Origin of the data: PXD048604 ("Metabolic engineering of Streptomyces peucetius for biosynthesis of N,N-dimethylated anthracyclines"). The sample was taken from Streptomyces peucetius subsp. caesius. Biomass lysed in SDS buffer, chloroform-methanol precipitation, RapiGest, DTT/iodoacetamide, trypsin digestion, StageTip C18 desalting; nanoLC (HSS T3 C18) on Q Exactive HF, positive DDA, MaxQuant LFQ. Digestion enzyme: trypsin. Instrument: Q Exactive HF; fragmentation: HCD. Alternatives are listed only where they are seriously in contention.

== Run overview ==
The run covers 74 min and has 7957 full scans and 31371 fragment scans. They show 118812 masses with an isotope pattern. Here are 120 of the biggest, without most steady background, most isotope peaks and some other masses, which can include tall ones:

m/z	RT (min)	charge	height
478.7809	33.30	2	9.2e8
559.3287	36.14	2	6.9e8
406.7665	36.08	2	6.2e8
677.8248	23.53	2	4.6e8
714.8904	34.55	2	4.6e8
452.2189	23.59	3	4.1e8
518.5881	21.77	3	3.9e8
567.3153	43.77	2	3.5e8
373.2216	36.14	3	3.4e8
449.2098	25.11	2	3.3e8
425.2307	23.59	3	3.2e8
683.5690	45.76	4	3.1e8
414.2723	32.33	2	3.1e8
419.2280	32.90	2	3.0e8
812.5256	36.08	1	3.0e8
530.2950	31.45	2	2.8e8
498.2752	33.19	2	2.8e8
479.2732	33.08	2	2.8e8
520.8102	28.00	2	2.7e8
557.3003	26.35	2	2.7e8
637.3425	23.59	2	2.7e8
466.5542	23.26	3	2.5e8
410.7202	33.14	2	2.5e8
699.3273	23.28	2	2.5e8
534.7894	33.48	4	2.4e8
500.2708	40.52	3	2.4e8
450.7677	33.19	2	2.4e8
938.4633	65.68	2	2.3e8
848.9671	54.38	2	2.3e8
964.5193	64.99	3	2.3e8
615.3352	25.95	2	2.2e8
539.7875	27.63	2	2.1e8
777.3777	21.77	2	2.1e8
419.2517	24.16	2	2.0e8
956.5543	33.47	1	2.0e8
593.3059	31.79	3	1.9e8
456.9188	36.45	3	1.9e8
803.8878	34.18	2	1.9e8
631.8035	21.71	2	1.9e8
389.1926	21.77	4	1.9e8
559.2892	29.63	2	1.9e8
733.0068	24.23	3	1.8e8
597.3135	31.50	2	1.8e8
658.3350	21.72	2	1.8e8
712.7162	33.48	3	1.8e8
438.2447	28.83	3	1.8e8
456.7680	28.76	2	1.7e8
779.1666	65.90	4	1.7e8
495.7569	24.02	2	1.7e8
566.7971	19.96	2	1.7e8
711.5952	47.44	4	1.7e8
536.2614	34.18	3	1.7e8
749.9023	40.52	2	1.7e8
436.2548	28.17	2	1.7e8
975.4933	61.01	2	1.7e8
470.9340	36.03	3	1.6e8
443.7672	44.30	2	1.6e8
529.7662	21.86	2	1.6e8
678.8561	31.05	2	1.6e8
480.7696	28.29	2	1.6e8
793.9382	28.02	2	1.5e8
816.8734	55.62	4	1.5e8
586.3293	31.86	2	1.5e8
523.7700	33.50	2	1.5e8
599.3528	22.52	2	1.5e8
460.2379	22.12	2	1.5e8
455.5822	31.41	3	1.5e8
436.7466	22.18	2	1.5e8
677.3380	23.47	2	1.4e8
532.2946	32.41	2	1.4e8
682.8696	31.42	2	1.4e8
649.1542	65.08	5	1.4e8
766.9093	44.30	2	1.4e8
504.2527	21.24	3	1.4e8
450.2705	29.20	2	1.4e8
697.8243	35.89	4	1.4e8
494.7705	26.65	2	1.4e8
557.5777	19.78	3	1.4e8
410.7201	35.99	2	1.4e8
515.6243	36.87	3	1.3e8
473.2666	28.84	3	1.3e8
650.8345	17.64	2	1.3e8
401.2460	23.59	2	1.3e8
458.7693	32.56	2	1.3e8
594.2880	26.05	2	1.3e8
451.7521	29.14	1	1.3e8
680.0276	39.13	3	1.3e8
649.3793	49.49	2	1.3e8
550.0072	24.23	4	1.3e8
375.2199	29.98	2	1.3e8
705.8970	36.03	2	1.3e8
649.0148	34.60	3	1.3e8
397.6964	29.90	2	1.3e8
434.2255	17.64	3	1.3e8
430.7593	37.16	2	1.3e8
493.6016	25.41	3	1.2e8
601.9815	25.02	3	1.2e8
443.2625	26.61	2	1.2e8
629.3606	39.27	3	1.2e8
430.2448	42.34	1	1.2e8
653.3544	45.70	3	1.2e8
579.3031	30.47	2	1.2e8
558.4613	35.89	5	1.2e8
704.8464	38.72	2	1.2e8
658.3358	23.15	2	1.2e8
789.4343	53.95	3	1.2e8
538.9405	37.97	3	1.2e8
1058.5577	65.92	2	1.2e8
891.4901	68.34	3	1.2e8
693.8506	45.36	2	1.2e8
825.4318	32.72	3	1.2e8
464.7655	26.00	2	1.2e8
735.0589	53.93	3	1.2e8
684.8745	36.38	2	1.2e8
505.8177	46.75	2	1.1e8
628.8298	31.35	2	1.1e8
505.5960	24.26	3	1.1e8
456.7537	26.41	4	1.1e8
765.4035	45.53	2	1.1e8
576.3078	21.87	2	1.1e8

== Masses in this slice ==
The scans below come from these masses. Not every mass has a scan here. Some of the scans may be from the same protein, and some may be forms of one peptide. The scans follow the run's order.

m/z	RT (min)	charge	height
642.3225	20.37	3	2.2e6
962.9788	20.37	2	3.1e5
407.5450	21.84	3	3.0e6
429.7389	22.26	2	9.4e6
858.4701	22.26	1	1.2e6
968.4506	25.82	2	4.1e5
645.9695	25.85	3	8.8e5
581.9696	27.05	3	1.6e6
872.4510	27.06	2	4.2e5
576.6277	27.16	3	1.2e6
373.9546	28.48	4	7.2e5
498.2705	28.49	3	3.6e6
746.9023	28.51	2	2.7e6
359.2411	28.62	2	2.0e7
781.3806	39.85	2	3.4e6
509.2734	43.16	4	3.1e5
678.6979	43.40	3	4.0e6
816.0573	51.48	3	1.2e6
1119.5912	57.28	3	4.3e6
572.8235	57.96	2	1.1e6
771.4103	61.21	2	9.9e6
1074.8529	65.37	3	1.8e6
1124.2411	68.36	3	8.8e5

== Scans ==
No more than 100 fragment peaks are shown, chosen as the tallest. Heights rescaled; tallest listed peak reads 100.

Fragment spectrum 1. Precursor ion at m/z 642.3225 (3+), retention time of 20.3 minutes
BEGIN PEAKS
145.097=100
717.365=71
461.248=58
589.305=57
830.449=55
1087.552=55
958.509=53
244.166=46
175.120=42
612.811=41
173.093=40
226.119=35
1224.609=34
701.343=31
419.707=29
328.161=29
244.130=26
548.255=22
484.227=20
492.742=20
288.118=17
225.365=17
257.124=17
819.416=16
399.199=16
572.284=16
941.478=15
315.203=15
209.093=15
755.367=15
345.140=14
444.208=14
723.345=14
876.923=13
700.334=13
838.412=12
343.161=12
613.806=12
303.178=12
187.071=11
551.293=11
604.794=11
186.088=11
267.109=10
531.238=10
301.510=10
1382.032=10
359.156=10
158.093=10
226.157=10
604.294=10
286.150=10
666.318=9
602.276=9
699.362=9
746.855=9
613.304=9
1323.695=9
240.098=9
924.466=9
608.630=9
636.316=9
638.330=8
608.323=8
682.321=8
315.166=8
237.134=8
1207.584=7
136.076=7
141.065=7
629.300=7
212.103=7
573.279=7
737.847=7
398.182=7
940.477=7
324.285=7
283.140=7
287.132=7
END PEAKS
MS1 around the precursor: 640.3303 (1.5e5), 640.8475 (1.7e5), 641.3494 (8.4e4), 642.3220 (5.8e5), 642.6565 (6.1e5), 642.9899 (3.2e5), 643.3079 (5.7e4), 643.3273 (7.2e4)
Shortlist: {"TADKDAVHEQLQQGTQR": "confident"}
Interpreted peaks: 145.097 (a2); 717.365 (y6); 461.248 (y4); 589.305 (y5); 830.449 (y7); 1087.552 (y9); 958.509 (y8); 175.120 (y1); 612.811 (y10 2+); 173.093 (b2); 1224.609 (y10); 701.343 (b7); 419.707 (b8 2+); 244.130 (int DK); 548.255 (b10 2+); 484.227 (b9 2+); 288.118 (b3); 257.124 (int QQ); 819.416 (y14 2+); 572.284 (y5-NH3); 941.478 (y8-NH3); 755.367 (y13 2+); 876.923 (y15 2+); 700.334 (y6-NH3); 838.412 (b8); 303.178 (y2); 187.071 (int AD); 604.794 (b11 2+); 186.088 (int QG); 267.109 (int HE); 531.238 (b5); 359.156 (int DKD); 158.093 (y1-NH3); 604.294 (y10-NH3 2+); 286.150 (y2-NH3); 602.276 (b6); 699.362 (y6-H2O); 746.855 (y13-NH3 2+); 1323.695 (y11); 636.316 (prec-H2O 3+); 315.166 (int ADK); 237.134 (int VH); 1207.584 (y10-NH3)

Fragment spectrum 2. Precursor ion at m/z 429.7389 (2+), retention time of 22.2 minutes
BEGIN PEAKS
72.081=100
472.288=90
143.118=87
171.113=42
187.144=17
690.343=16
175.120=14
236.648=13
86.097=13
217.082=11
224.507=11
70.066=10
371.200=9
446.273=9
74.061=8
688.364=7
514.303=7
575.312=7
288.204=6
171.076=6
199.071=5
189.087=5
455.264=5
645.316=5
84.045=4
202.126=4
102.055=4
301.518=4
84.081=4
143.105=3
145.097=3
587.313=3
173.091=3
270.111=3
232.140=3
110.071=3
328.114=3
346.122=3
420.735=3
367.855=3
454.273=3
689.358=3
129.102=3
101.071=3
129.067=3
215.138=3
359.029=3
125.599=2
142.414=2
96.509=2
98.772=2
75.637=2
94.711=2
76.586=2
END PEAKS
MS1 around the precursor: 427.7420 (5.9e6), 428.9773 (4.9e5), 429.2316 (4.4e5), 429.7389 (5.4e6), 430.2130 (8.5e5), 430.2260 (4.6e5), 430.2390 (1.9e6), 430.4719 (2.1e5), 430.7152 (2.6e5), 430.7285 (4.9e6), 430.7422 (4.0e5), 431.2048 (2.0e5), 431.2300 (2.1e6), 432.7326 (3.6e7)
Shortlist: {"VATDPSLR": "fairly confident"}
Interpreted peaks: 72.081 (immonium V); 472.288 (y4); 143.118 (a2); 171.113 (b2); 175.120 (y1); 236.648 (y4 2+); 86.097 (immonium L/I); 217.082 (int TD); 70.066 (immonium P); 371.200 (y7-H2O 2+); 74.061 (immonium T); 688.364 (y6); 288.204 (y2); 199.071 (int TD-H2O); 189.087 (int TD-CO); 455.264 (y4-NH3); 145.097 (int AT-CO); 587.313 (y5); 173.091 (int AT); 420.735 (prec-H2O 2+)

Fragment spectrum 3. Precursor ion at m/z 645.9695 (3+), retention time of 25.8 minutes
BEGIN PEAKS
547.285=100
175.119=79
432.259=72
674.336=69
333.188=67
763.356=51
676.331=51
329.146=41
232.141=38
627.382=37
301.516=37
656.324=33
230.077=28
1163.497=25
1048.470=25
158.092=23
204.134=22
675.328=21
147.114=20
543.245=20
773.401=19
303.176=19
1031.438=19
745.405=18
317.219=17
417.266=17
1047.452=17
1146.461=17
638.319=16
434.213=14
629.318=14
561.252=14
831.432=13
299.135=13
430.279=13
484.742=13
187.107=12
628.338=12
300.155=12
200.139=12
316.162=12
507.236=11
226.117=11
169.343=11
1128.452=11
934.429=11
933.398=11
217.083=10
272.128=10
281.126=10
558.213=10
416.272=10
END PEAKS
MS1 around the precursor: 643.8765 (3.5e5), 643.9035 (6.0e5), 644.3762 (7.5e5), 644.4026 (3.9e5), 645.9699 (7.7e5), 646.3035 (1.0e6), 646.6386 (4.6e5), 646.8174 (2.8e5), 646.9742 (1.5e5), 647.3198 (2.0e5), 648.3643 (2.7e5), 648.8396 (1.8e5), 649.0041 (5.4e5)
Shortlist: {"KDDTTIVDGGGNSEDVTGR": "confident"}
Interpreted peaks: 547.285 (y5); 175.119 (y1); 432.259 (y4); 674.336 (b6); 333.188 (y3); 763.356 (y7); 676.331 (y6); 329.146 (int VDGG); 232.141 (y2); 656.324 (b6-H2O); 230.077 (int DGG); 1163.497 (y12); 1048.470 (y11); 158.092 (y1-NH3); 543.245 (b5-H2O); 773.401 (b7); 1031.438 (y11-NH3); 745.405 (a7); 1146.461 (y12-NH3); 561.252 (b5); 316.162 (y3-NH3); 226.117 (b2-H2O); 934.429 (y9); 217.083 (int DT); 272.128 (b5-H2O 2+); 281.126 (b5 2+)

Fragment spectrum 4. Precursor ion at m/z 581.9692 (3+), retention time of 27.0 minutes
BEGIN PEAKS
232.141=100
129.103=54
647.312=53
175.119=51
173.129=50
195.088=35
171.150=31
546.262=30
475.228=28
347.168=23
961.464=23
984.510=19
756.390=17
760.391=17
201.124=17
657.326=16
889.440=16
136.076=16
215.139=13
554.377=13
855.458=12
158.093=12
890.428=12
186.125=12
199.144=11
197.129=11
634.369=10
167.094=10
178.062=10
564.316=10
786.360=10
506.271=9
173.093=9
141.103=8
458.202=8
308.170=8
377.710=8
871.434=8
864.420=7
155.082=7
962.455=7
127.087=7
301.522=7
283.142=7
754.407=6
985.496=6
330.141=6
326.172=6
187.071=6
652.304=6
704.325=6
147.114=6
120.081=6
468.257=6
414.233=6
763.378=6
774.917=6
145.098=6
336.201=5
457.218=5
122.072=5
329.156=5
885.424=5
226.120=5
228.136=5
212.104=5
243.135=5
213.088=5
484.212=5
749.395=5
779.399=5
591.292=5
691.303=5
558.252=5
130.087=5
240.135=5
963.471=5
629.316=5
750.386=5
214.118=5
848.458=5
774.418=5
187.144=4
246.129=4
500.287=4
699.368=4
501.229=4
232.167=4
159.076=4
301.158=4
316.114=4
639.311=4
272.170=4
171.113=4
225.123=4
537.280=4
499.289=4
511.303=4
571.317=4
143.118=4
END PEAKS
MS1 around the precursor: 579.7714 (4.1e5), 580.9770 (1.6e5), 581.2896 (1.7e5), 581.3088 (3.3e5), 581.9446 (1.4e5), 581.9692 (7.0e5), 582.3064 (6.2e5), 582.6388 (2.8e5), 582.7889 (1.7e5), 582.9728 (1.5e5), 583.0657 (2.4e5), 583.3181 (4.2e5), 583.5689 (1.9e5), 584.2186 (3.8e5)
Shortlist: {"VVGKDAEGVEITAQN(deam)GR": "confident"}
Interpreted peaks: 232.141 (y2); 647.312 (y6); 175.119 (y1); 171.150 (a2); 546.262 (y5); 475.228 (y4); 347.168 (y3); 984.510 (b10); 756.390 (b8); 760.391 (y7); 889.440 (y8); 215.139 (int IT); 855.458 (b9); 158.093 (y1-NH3); 186.125 (int GK); 199.144 (b2); 197.129 (int IT-H2O); 173.093 (int TA); 458.202 (y4-NH3); 871.434 (y8-H2O); 155.082 (int TA-H2O); 330.141 (y3-NH3); 187.071 (int DA); 414.233 (int ITAQ); 145.098 (int TA-CO); 457.218 (y4-H2O); 329.156 (y3-H2O); 243.135 (int EI); 187.144 (int IT-CO); 699.368 (b7); 159.076 (int DA-CO); 316.114 (int DAE); 225.123 (int EI-H2O); 499.289 (b5)

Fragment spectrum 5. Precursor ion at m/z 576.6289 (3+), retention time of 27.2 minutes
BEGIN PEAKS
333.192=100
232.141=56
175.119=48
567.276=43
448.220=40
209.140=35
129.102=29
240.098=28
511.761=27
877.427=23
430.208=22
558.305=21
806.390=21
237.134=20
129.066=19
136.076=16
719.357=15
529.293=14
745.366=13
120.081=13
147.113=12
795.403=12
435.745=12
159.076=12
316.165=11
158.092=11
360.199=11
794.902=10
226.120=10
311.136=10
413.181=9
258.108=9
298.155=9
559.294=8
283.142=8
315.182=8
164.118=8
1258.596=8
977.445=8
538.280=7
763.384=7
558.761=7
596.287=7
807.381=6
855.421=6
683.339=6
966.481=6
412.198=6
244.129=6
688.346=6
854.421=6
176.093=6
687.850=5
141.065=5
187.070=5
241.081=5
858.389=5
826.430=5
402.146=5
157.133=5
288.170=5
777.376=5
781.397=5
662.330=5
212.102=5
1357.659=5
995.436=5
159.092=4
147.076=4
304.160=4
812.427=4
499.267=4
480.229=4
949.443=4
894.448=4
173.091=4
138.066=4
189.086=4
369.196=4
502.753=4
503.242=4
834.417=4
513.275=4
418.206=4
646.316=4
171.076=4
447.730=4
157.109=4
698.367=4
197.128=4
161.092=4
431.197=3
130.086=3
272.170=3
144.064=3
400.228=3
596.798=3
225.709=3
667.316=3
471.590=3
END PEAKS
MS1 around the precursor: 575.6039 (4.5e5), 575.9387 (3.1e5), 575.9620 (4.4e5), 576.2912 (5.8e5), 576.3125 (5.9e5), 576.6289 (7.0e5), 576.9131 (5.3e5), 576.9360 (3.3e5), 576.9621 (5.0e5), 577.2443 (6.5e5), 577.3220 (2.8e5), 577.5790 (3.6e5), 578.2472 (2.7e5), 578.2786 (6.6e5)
Shortlist: {"DAEAVRTDAERLPER": "doubtful"}
Interpreted peaks: 175.119 (y1); 435.745 (y7 2+); 159.076 (a2); 158.092 (y1-NH3); 538.280 (y14 3+); 187.070 (b2); 858.389 (b8); 777.376 (b14 2+); 304.160 (y2); 157.109 (y1-H2O); 698.367 (y12-NH3 2+); 400.228 (y6 2+); 471.590 (y12 3+)

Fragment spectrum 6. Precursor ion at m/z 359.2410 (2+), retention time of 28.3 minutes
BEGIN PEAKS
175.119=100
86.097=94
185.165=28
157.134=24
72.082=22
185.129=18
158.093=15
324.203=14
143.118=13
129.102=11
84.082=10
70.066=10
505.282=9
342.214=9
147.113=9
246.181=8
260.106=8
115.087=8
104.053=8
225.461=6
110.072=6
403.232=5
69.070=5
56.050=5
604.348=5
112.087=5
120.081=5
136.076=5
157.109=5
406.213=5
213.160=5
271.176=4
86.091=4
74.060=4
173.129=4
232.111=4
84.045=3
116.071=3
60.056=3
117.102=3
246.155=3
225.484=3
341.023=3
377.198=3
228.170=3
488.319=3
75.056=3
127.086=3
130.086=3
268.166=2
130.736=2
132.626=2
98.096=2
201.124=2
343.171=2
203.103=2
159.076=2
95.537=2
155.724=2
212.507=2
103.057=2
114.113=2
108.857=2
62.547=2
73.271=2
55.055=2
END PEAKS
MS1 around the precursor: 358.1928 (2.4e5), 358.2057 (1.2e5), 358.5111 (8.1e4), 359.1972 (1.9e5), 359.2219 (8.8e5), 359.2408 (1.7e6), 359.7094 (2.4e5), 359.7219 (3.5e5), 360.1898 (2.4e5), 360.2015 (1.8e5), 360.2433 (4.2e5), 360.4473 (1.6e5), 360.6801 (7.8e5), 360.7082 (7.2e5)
Shortlist: no peptide assigned

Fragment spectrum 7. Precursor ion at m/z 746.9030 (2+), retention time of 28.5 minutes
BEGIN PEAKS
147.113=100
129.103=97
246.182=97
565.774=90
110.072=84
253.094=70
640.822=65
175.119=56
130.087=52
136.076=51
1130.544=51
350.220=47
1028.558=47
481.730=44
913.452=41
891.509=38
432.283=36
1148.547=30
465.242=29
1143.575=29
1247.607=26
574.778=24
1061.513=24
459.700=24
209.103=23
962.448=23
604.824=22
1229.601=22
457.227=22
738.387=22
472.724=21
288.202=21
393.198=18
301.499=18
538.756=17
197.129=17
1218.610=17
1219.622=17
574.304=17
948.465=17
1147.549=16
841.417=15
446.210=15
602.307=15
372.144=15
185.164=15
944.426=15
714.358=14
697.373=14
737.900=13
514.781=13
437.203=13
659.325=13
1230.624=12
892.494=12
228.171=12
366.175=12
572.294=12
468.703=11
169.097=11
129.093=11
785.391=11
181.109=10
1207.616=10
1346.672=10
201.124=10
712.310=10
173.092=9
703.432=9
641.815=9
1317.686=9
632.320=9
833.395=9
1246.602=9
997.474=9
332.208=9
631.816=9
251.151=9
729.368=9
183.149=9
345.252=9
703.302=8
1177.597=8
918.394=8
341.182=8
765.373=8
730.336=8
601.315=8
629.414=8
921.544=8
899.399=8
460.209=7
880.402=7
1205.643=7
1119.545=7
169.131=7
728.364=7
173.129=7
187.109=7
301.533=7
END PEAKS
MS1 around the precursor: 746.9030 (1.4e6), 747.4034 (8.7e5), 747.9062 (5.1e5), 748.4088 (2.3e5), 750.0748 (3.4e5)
Shortlist: {"VLHDHGMTAVSVVK": "confident"}
Interpreted peaks: 147.113 (y1); 129.103 (y1-H2O); 246.182 (y2); 565.774 (b11-H2O 2+); 110.072 (immonium H); 253.094 (int HD); 640.822 (y12 2+); 130.087 (y1-NH3); 1130.544 (b11-H2O); 350.220 (b3); 1028.558 (y10); 481.730 (b9 2+); 891.509 (y9); 432.283 (y4); 1148.547 (b11); 465.242 (b4); 1143.575 (y11); 1247.607 (b12); 574.778 (b11 2+); 1061.513 (b10); 962.448 (b9); 1229.601 (b12-H2O); 738.387 (prec-NH3 2+); 472.724 (b9-H2O 2+); 1219.622 (a12); 446.210 (b8 2+); 602.307 (b5); 185.164 (a2); 944.426 (b9-H2O); 697.373 (y13 2+); 737.900 (prec-H2O 2+); 514.781 (y10 2+); 437.203 (b8-H2O 2+); 659.325 (b6); 228.171 (y2-H2O); 366.175 (int LHD); 572.294 (y11 2+); 169.097 (int VS-H2O); 1346.672 (b13); 173.092 (int TA); 703.432 (y7); 632.320 (y12-NH3 2+); 332.208 (b3-H2O); 631.816 (y12-H2O 2+); 251.151 (int LH); 345.252 (y3); 187.109 (int VS)

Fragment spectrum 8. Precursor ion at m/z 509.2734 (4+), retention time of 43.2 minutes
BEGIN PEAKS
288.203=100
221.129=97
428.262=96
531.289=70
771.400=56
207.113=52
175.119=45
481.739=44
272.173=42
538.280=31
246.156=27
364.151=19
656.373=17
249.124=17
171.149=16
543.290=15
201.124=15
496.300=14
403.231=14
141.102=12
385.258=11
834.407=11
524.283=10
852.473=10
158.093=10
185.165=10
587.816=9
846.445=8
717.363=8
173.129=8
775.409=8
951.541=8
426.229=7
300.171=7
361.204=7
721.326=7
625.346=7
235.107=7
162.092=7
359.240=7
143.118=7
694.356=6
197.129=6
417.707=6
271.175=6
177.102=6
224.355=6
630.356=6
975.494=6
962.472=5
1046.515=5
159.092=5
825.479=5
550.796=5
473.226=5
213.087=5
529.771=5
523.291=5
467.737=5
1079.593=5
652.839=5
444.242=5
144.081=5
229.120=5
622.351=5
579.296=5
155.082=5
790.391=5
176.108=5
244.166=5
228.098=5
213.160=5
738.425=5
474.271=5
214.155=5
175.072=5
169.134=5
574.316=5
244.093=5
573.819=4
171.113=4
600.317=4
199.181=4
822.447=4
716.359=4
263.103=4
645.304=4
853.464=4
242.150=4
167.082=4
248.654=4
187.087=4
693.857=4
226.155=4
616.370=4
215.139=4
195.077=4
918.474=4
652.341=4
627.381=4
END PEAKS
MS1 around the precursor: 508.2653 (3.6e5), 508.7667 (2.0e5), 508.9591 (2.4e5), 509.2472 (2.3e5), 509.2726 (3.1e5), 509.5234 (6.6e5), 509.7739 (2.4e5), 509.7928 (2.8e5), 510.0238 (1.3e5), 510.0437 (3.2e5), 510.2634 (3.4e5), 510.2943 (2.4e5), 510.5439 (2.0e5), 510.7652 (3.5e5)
Shortlist: {"KPENDHLQLVETVGADIR": "confident"}
Interpreted peaks: 288.203 (y2); 531.289 (y5); 175.119 (y1); 481.739 (b8 2+); 538.280 (b9 2+); 403.231 (y3); 834.407 (b7); 158.093 (y1-NH3); 587.816 (b10 2+); 721.326 (b6); 694.356 (b12-H2O 2+ iso1); 417.707 (b7 2+); 271.175 (y2-NH3); 630.356 (y6); 962.472 (b8); 473.226 (b8-NH3 2+); 529.771 (b9-NH3 2+); 652.839 (b11 2+ iso1); 579.296 (b10-NH3 2+); 474.271 (y4); 244.093 (int GAD); 693.857 (b12-H2O 2+); 226.155 (b2); 652.341 (b11 2+)
Further peaks fit a co-eluting peptide: VVPPGTGIVHQVNIEHLAR [z=4] - 246.156 (y2); 359.240 (y3); 496.300 (y4); 625.346 (y5); 738.425 (y6); 852.473 (y7); 951.541 (y8); 1079.593 (y9)

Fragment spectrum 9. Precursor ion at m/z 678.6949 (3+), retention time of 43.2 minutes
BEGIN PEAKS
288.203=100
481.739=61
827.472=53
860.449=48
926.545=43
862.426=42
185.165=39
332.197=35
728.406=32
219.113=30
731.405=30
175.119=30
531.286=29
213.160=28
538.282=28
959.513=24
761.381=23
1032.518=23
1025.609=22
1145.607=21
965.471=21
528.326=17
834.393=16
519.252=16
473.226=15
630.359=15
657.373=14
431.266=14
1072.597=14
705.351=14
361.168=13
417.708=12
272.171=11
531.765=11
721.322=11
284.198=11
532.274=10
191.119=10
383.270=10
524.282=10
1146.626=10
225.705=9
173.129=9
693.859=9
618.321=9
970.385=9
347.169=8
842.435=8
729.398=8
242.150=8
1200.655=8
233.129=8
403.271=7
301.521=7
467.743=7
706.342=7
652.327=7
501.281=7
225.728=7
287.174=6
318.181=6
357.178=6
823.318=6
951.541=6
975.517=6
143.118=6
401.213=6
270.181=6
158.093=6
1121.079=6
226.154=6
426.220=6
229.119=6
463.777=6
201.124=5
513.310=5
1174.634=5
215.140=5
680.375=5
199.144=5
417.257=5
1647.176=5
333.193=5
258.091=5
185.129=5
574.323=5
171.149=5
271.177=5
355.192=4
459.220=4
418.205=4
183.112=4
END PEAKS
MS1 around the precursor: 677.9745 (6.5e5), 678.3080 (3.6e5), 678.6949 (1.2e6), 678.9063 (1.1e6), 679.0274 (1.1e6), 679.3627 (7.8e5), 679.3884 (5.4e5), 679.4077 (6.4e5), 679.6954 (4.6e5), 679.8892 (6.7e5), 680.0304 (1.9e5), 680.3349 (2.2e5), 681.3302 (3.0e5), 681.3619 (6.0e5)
Same neutral mass as scan 8, at another charge and at about the same time. The peaks in common include scan 8's b7 2+, b8 2+, b9 2+, b11 2+, y1, y2, y5 and y6.
Shortlist: {"KPENDHLQLVETVGADIR": "confident"}
Interpreted peaks: 288.203 (y2); 481.739 (b8 2+); 860.449 (y8); 731.405 (y7); 175.119 (y1); 531.286 (y5); 538.282 (b9 2+); 959.513 (y9); 473.226 (b8-NH3 2+); 630.359 (y6); 657.373 (y12 2+); 1072.597 (y10); 361.168 (b6 2+); 417.708 (b7 2+); 721.322 (b6); 1146.626 (a10); 693.859 (b12-H2O 2+); 842.435 (y8-H2O); 1200.655 (y11); 652.327 (b11 2+); 357.178 (int GADI); 158.093 (y1-NH3); 226.154 (b2); 1174.634 (b10); 271.177 (y2-NH3); 355.192 (b3)
Further peaks fit a co-eluting peptide: YMHNYNFPPYSVGETGR [z=3] - 519.252 (y5); 618.321 (y6); 705.351 (y7); 823.318 (b6); 965.471 (y9); 970.385 (b7)

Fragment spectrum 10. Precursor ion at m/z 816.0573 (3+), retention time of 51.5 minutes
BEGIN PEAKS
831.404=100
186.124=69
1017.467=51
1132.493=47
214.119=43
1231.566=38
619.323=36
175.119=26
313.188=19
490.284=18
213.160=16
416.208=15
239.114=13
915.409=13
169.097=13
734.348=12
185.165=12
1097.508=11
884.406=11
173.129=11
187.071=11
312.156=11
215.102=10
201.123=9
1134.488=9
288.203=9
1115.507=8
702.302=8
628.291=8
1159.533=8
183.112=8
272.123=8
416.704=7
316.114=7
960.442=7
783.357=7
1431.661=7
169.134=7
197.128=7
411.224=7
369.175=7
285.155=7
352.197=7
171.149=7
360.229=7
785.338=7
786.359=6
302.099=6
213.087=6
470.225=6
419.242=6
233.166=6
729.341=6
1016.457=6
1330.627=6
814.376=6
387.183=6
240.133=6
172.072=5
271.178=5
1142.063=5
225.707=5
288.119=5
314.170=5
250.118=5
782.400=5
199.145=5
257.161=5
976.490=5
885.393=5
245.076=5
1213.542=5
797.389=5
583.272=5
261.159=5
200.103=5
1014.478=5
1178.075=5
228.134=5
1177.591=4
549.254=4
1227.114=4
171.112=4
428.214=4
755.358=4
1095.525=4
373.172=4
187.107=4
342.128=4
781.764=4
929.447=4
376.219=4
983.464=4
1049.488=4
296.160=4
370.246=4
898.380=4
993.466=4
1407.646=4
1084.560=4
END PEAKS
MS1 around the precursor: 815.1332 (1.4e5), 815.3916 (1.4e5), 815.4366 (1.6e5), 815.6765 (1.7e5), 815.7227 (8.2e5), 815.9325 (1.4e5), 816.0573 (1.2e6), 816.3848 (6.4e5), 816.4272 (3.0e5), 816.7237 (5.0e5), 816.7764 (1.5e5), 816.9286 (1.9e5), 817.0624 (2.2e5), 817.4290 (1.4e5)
Shortlist: {"NVVDEATGEVTVVDGEPDEAMLR via the M+1 peak": "confident"}
Interpreted peaks: 831.404 (y7); 186.124 (a2); 1017.467 (y9); 1132.493 (y10); 214.119 (b2); 1231.566 (y11); 619.323 (y5); 175.119 (y1); 313.188 (b3); 490.284 (y4); 416.208 (y7 2+); 915.409 (b9); 734.348 (y6); 1097.508 (b11-H2O); 173.129 (int VT-CO); 187.071 (int GE); 215.102 (int VD); 201.123 (int VT); 288.203 (y2); 1115.507 (b11); 628.291 (b6); 183.112 (int VT-H2O); 272.123 (int VDG); 316.114 (int DEA); 960.442 (y8); 1431.661 (y13); 171.149 (int VV-CO); 786.359 (b8); 302.099 (int DGE); 213.087 (int PD); 419.242 (y3); 729.341 (b7); 1330.627 (y12); 814.376 (y7-NH3); 271.178 (y2-NH3); 288.119 (int TGE); 314.170 (int VVD); 199.145 (int VV); 245.076 (int DE); 1213.542 (y11-H2O); 1014.478 (b10); 428.214 (b4); 187.107 (int VD-CO); 342.128 (int EPD); 296.160 (b3-NH3); 898.380 (b9-NH3)

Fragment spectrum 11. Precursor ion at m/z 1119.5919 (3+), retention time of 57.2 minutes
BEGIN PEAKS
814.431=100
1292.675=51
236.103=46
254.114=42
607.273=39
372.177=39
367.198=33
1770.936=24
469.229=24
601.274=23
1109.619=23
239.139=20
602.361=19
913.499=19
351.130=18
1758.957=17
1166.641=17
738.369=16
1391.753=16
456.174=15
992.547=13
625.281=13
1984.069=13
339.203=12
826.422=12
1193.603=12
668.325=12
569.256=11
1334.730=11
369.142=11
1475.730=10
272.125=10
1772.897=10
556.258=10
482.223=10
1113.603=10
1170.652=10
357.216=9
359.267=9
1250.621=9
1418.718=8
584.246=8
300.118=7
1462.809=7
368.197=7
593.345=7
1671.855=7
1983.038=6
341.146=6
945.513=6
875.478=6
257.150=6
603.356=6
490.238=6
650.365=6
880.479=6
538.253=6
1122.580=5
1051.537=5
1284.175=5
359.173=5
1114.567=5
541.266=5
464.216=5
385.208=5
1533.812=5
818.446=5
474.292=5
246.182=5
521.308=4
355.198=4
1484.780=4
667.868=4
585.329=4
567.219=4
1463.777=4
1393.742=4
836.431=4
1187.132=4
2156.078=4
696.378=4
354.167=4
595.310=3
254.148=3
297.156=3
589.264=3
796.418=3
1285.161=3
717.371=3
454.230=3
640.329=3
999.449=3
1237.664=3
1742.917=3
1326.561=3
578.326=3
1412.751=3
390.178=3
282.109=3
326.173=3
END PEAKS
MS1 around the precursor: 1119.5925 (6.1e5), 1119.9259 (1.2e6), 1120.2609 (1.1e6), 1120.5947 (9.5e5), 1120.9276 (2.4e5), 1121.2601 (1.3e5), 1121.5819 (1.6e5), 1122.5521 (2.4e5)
Shortlist: not identified

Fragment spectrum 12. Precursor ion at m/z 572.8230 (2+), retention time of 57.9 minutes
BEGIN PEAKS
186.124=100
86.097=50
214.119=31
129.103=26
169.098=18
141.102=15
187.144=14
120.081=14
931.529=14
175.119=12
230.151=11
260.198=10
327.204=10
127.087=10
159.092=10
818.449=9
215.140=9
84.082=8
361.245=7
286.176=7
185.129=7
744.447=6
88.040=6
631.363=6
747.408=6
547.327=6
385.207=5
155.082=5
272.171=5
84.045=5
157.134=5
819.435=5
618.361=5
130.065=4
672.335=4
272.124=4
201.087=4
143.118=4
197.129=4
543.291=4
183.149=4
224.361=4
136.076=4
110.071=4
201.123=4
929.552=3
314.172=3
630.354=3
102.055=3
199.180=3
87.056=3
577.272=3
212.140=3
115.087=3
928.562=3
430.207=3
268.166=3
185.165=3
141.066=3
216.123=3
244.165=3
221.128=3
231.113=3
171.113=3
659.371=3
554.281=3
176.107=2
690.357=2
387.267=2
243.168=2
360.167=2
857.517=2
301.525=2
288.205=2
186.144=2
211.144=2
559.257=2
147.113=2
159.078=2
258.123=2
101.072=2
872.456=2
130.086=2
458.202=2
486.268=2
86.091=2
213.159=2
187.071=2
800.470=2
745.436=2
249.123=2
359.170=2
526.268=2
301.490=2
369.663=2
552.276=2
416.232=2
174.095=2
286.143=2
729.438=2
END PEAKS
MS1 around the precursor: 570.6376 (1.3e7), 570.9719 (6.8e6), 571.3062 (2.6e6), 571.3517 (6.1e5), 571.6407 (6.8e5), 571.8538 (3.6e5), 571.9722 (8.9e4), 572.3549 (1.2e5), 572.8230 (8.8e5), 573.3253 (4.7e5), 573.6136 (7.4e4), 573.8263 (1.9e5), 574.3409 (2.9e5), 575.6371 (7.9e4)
Shortlist: {"NVLAEAWTKL": "confident"}
Interpreted peaks: 186.124 (a2); 86.097 (immonium L/I); 214.119 (b2); 931.529 (y8); 230.151 (int TK); 260.198 (y2); 327.204 (b3); 159.092 (immonium W); 818.449 (y7); 84.082 (immonium K-NH3); 361.245 (y3); 185.129 (int LA); 747.408 (y6); 547.327 (y4); 385.207 (int LAEA); 84.045 (immonium E-H2O); 157.134 (int LA-CO); 618.361 (y5); 272.124 (int AEA); 201.087 (int AE); 314.172 (int LAE); 102.055 (immonium E); 87.056 (a1); 212.140 (int TK-H2O); 185.165 (int VL-CO); 243.168 (y2-NH3); 258.123 (int AW); 458.202 (int AEAW); 213.159 (int VL); 359.170 (int AWT); 416.232 (int WTK)

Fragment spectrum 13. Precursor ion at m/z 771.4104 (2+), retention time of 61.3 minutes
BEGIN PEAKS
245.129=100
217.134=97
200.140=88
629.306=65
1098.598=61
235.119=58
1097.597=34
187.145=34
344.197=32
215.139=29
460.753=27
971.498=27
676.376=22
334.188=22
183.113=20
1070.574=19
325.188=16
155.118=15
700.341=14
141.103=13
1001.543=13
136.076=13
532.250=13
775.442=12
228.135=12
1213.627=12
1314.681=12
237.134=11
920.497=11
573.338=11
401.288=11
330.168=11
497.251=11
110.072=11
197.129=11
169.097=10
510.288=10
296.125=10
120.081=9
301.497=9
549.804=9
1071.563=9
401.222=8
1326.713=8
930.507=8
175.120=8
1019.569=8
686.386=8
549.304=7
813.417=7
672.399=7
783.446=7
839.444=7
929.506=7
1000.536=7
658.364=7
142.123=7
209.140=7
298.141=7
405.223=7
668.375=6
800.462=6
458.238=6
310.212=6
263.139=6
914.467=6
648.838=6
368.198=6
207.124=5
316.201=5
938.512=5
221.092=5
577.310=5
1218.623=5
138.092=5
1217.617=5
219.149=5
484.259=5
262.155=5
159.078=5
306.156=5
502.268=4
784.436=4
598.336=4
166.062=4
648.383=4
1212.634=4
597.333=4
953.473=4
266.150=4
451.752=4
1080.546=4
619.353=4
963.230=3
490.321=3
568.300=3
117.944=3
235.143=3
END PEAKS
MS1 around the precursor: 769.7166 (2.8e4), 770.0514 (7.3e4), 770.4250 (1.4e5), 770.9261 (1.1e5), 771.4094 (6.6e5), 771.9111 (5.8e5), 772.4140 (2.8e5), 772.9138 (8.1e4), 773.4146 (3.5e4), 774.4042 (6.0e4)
Shortlist: {"NLPFVGTLAPHVYGG": "confident"}
Source protein: Hypoxanthine phosphoribosyltransferase (hpt, A0ABY6IHT0)
Interpreted peaks: 200.140 (a2); 629.306 (y6); 344.197 (int PFV); 971.498 (y10); 334.188 (int PHV); 1070.574 (y11); 325.188 (b3); 700.341 (y7); 136.076 (immonium Y); 532.250 (y5); 228.135 (b2); 1314.681 (y13); 497.251 (int PHVY); 110.072 (immonium H); 296.125 (y3); 120.081 (immonium F); 401.222 (int PFVG); 813.417 (y8); 405.223 (int APHV); 914.467 (y9); 648.838 (y13-H2O 2+); 1218.623 (y12 iso1); 1217.617 (y12); 306.156 (int APH); 502.268 (int PFVGT); 953.473 (y10-H2O)

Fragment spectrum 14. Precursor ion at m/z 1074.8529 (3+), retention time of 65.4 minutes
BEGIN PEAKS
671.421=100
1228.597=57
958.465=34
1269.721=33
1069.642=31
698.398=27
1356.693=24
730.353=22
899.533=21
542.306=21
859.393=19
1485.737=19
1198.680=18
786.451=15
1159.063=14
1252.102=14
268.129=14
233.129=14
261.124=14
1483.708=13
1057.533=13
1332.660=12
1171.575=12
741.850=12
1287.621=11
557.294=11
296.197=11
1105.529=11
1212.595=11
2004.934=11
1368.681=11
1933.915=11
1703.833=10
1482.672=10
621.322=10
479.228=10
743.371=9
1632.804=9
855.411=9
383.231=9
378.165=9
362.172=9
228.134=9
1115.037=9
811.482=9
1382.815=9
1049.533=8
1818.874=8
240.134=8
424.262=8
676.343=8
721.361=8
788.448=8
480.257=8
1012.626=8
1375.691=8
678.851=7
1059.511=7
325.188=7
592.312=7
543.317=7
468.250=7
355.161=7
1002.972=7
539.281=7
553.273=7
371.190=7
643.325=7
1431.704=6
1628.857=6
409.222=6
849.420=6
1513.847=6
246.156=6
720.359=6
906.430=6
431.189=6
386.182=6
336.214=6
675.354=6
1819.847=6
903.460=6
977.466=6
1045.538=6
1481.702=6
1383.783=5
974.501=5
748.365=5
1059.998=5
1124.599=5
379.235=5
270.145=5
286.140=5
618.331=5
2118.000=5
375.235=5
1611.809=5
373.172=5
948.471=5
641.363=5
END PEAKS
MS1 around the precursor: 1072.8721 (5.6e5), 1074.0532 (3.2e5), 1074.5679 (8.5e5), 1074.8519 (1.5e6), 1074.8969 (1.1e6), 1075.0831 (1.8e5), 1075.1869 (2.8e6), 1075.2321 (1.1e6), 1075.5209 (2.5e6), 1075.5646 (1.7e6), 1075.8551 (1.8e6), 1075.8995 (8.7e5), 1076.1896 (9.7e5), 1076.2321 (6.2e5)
Shortlist: {"YPTSSLAWAQLADDAFEKGNVVESYAYAR": "confident"}
Interpreted peaks: 1228.597 (y11); 958.465 (y8); 1356.693 (y12); 730.353 (y6); 859.393 (y7); 1485.737 (y13); 1159.063 (y21 2+); 1252.102 (y22 2+); 268.129 (int PTS-H2O); 233.129 (a2); 261.124 (b2); 1057.533 (y9); 1171.575 (y10); 1287.621 (y23 2+); 557.294 (int PTSSLA); 1105.529 (b10); 2004.934 (y18); 1933.915 (y17); 1703.833 (y15); 743.371 (y13 2+); 1632.804 (y14); 362.172 (b3); 1115.037 (y20-NH3 2+); 1818.874 (y16); 480.257 (y4); 678.851 (y12 2+); 1059.511 (y19 2+); 1002.972 (y18 2+); 643.325 (y5); 409.222 (y3); 246.156 (y2); 720.359 (b7); 906.430 (b8); 431.189 (b4-H2O); 386.182 (int WAQ); 977.466 (b9); 1481.702 (y27 2+); 286.140 (int PTS); 2118.000 (y19); 373.172 (int PTSS)

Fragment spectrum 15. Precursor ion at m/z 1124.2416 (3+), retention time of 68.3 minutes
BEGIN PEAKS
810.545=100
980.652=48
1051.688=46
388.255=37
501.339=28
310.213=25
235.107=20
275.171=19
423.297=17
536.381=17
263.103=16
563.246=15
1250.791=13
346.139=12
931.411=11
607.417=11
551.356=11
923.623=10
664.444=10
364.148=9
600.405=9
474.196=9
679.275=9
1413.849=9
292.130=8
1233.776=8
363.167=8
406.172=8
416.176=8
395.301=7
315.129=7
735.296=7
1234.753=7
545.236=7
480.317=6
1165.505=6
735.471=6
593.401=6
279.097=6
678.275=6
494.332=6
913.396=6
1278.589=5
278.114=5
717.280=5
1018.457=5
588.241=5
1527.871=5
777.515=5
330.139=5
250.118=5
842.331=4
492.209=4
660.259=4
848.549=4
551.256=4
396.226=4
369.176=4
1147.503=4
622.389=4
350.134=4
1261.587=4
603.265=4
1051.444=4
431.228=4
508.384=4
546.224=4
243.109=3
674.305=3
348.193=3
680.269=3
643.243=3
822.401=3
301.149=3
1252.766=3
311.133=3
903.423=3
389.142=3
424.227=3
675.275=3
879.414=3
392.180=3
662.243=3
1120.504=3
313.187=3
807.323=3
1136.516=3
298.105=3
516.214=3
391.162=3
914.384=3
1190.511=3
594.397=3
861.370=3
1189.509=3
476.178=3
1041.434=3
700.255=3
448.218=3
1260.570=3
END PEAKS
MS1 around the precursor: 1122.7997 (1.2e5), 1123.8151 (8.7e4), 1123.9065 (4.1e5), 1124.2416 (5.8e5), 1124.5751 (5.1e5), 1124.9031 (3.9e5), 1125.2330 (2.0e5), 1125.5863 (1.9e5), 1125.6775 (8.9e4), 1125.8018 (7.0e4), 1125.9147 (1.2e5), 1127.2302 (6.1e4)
Shortlist: {"DFTQADGPVSFIYDASQNYQAAGIPLVILAGK via the M+1 peak": "confident"}
Interpreted peaks: 810.545 (y8); 980.652 (y10); 1051.688 (y11); 388.255 (y4); 501.339 (y5); 310.213 (int PLV); 235.107 (a2); 275.171 (y3); 423.297 (int IPLV); 536.381 (int PLVIL); 263.103 (b2); 563.246 (b5); 1250.791 (y13); 346.139 (b3-H2O); 931.411 (b9); 607.417 (int PLVILA); 923.623 (y9); 364.148 (b3); 600.405 (y6); 474.196 (b4-H2O); 679.275 (b6 iso1); 1413.849 (y14); 292.130 (int YQ); 1233.776 (y13-NH3); 363.167 (int YQA); 406.172 (int QNY); 416.176 (int TQAD); 315.129 (int QAD); 735.296 (b7); 545.236 (b5-H2O); 1165.505 (b11); 279.097 (int YD); 678.275 (b6); 913.396 (b9-H2O); 1278.589 (b12); 278.114 (int NY); 717.280 (b7-H2O); 1018.457 (b10); 1527.871 (y15); 330.139 (int SQN); 250.118 (int NY-CO); 492.209 (b4); 660.259 (b6-H2O); 369.176 (int DGPV); 1147.503 (b11-H2O); 350.134 (int YDA); 1261.587 (b12-NH3); 431.228 (int PVSF); 546.224 (b5-NH3); 243.109 (int QN); 348.193 (int SFI); 301.149 (int TQA); 903.423 (a9); 392.180 (int IYD); 313.187 (int AAGI); 914.384 (b9-NH3); 448.218 (int FTQA); 1260.570 (b12-H2O)

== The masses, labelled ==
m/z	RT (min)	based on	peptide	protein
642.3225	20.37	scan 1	TADKDAVHEQLQQGTQR	-
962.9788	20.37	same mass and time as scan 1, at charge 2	TADKDAVHEQLQQGTQR	-
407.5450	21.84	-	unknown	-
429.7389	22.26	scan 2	VATDPSLR	-
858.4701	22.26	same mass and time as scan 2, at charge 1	VATDPSLR	-
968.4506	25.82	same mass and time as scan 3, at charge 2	KDDTTIVDGGGNSEDVTGR	-
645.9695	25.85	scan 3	KDDTTIVDGGGNSEDVTGR	-
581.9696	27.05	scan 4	VVGKDAEGVEITAQN(deam)GR	-
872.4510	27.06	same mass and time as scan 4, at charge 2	VVGKDAEGVEITAQN(deam)GR	-
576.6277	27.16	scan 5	DAEAVRTDAERLPER (only a guess)	-
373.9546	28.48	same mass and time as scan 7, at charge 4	VLHDHGMTAVSVVK	-
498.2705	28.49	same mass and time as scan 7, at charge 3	VLHDHGMTAVSVVK	-
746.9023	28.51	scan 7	VLHDHGMTAVSVVK	-
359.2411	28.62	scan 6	unknown	-
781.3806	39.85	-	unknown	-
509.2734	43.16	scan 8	KPENDHLQLVETVGADIR	-
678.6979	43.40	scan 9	KPENDHLQLVETVGADIR	-
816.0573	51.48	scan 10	NVVDEATGEVTVVDGEPDEAMLR via the M+1 peak	-
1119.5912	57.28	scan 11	unknown	-
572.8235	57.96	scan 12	NVLAEAWTKL	-
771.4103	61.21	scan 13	NLPFVGTLAPHVYGG	hpt
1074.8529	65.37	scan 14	YPTSSLAWAQLADDAFEKGNVVESYAYAR	-
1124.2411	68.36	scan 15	DFTQADGPVSFIYDASQNYQAAGIPLVILAGK via the M+1 peak	-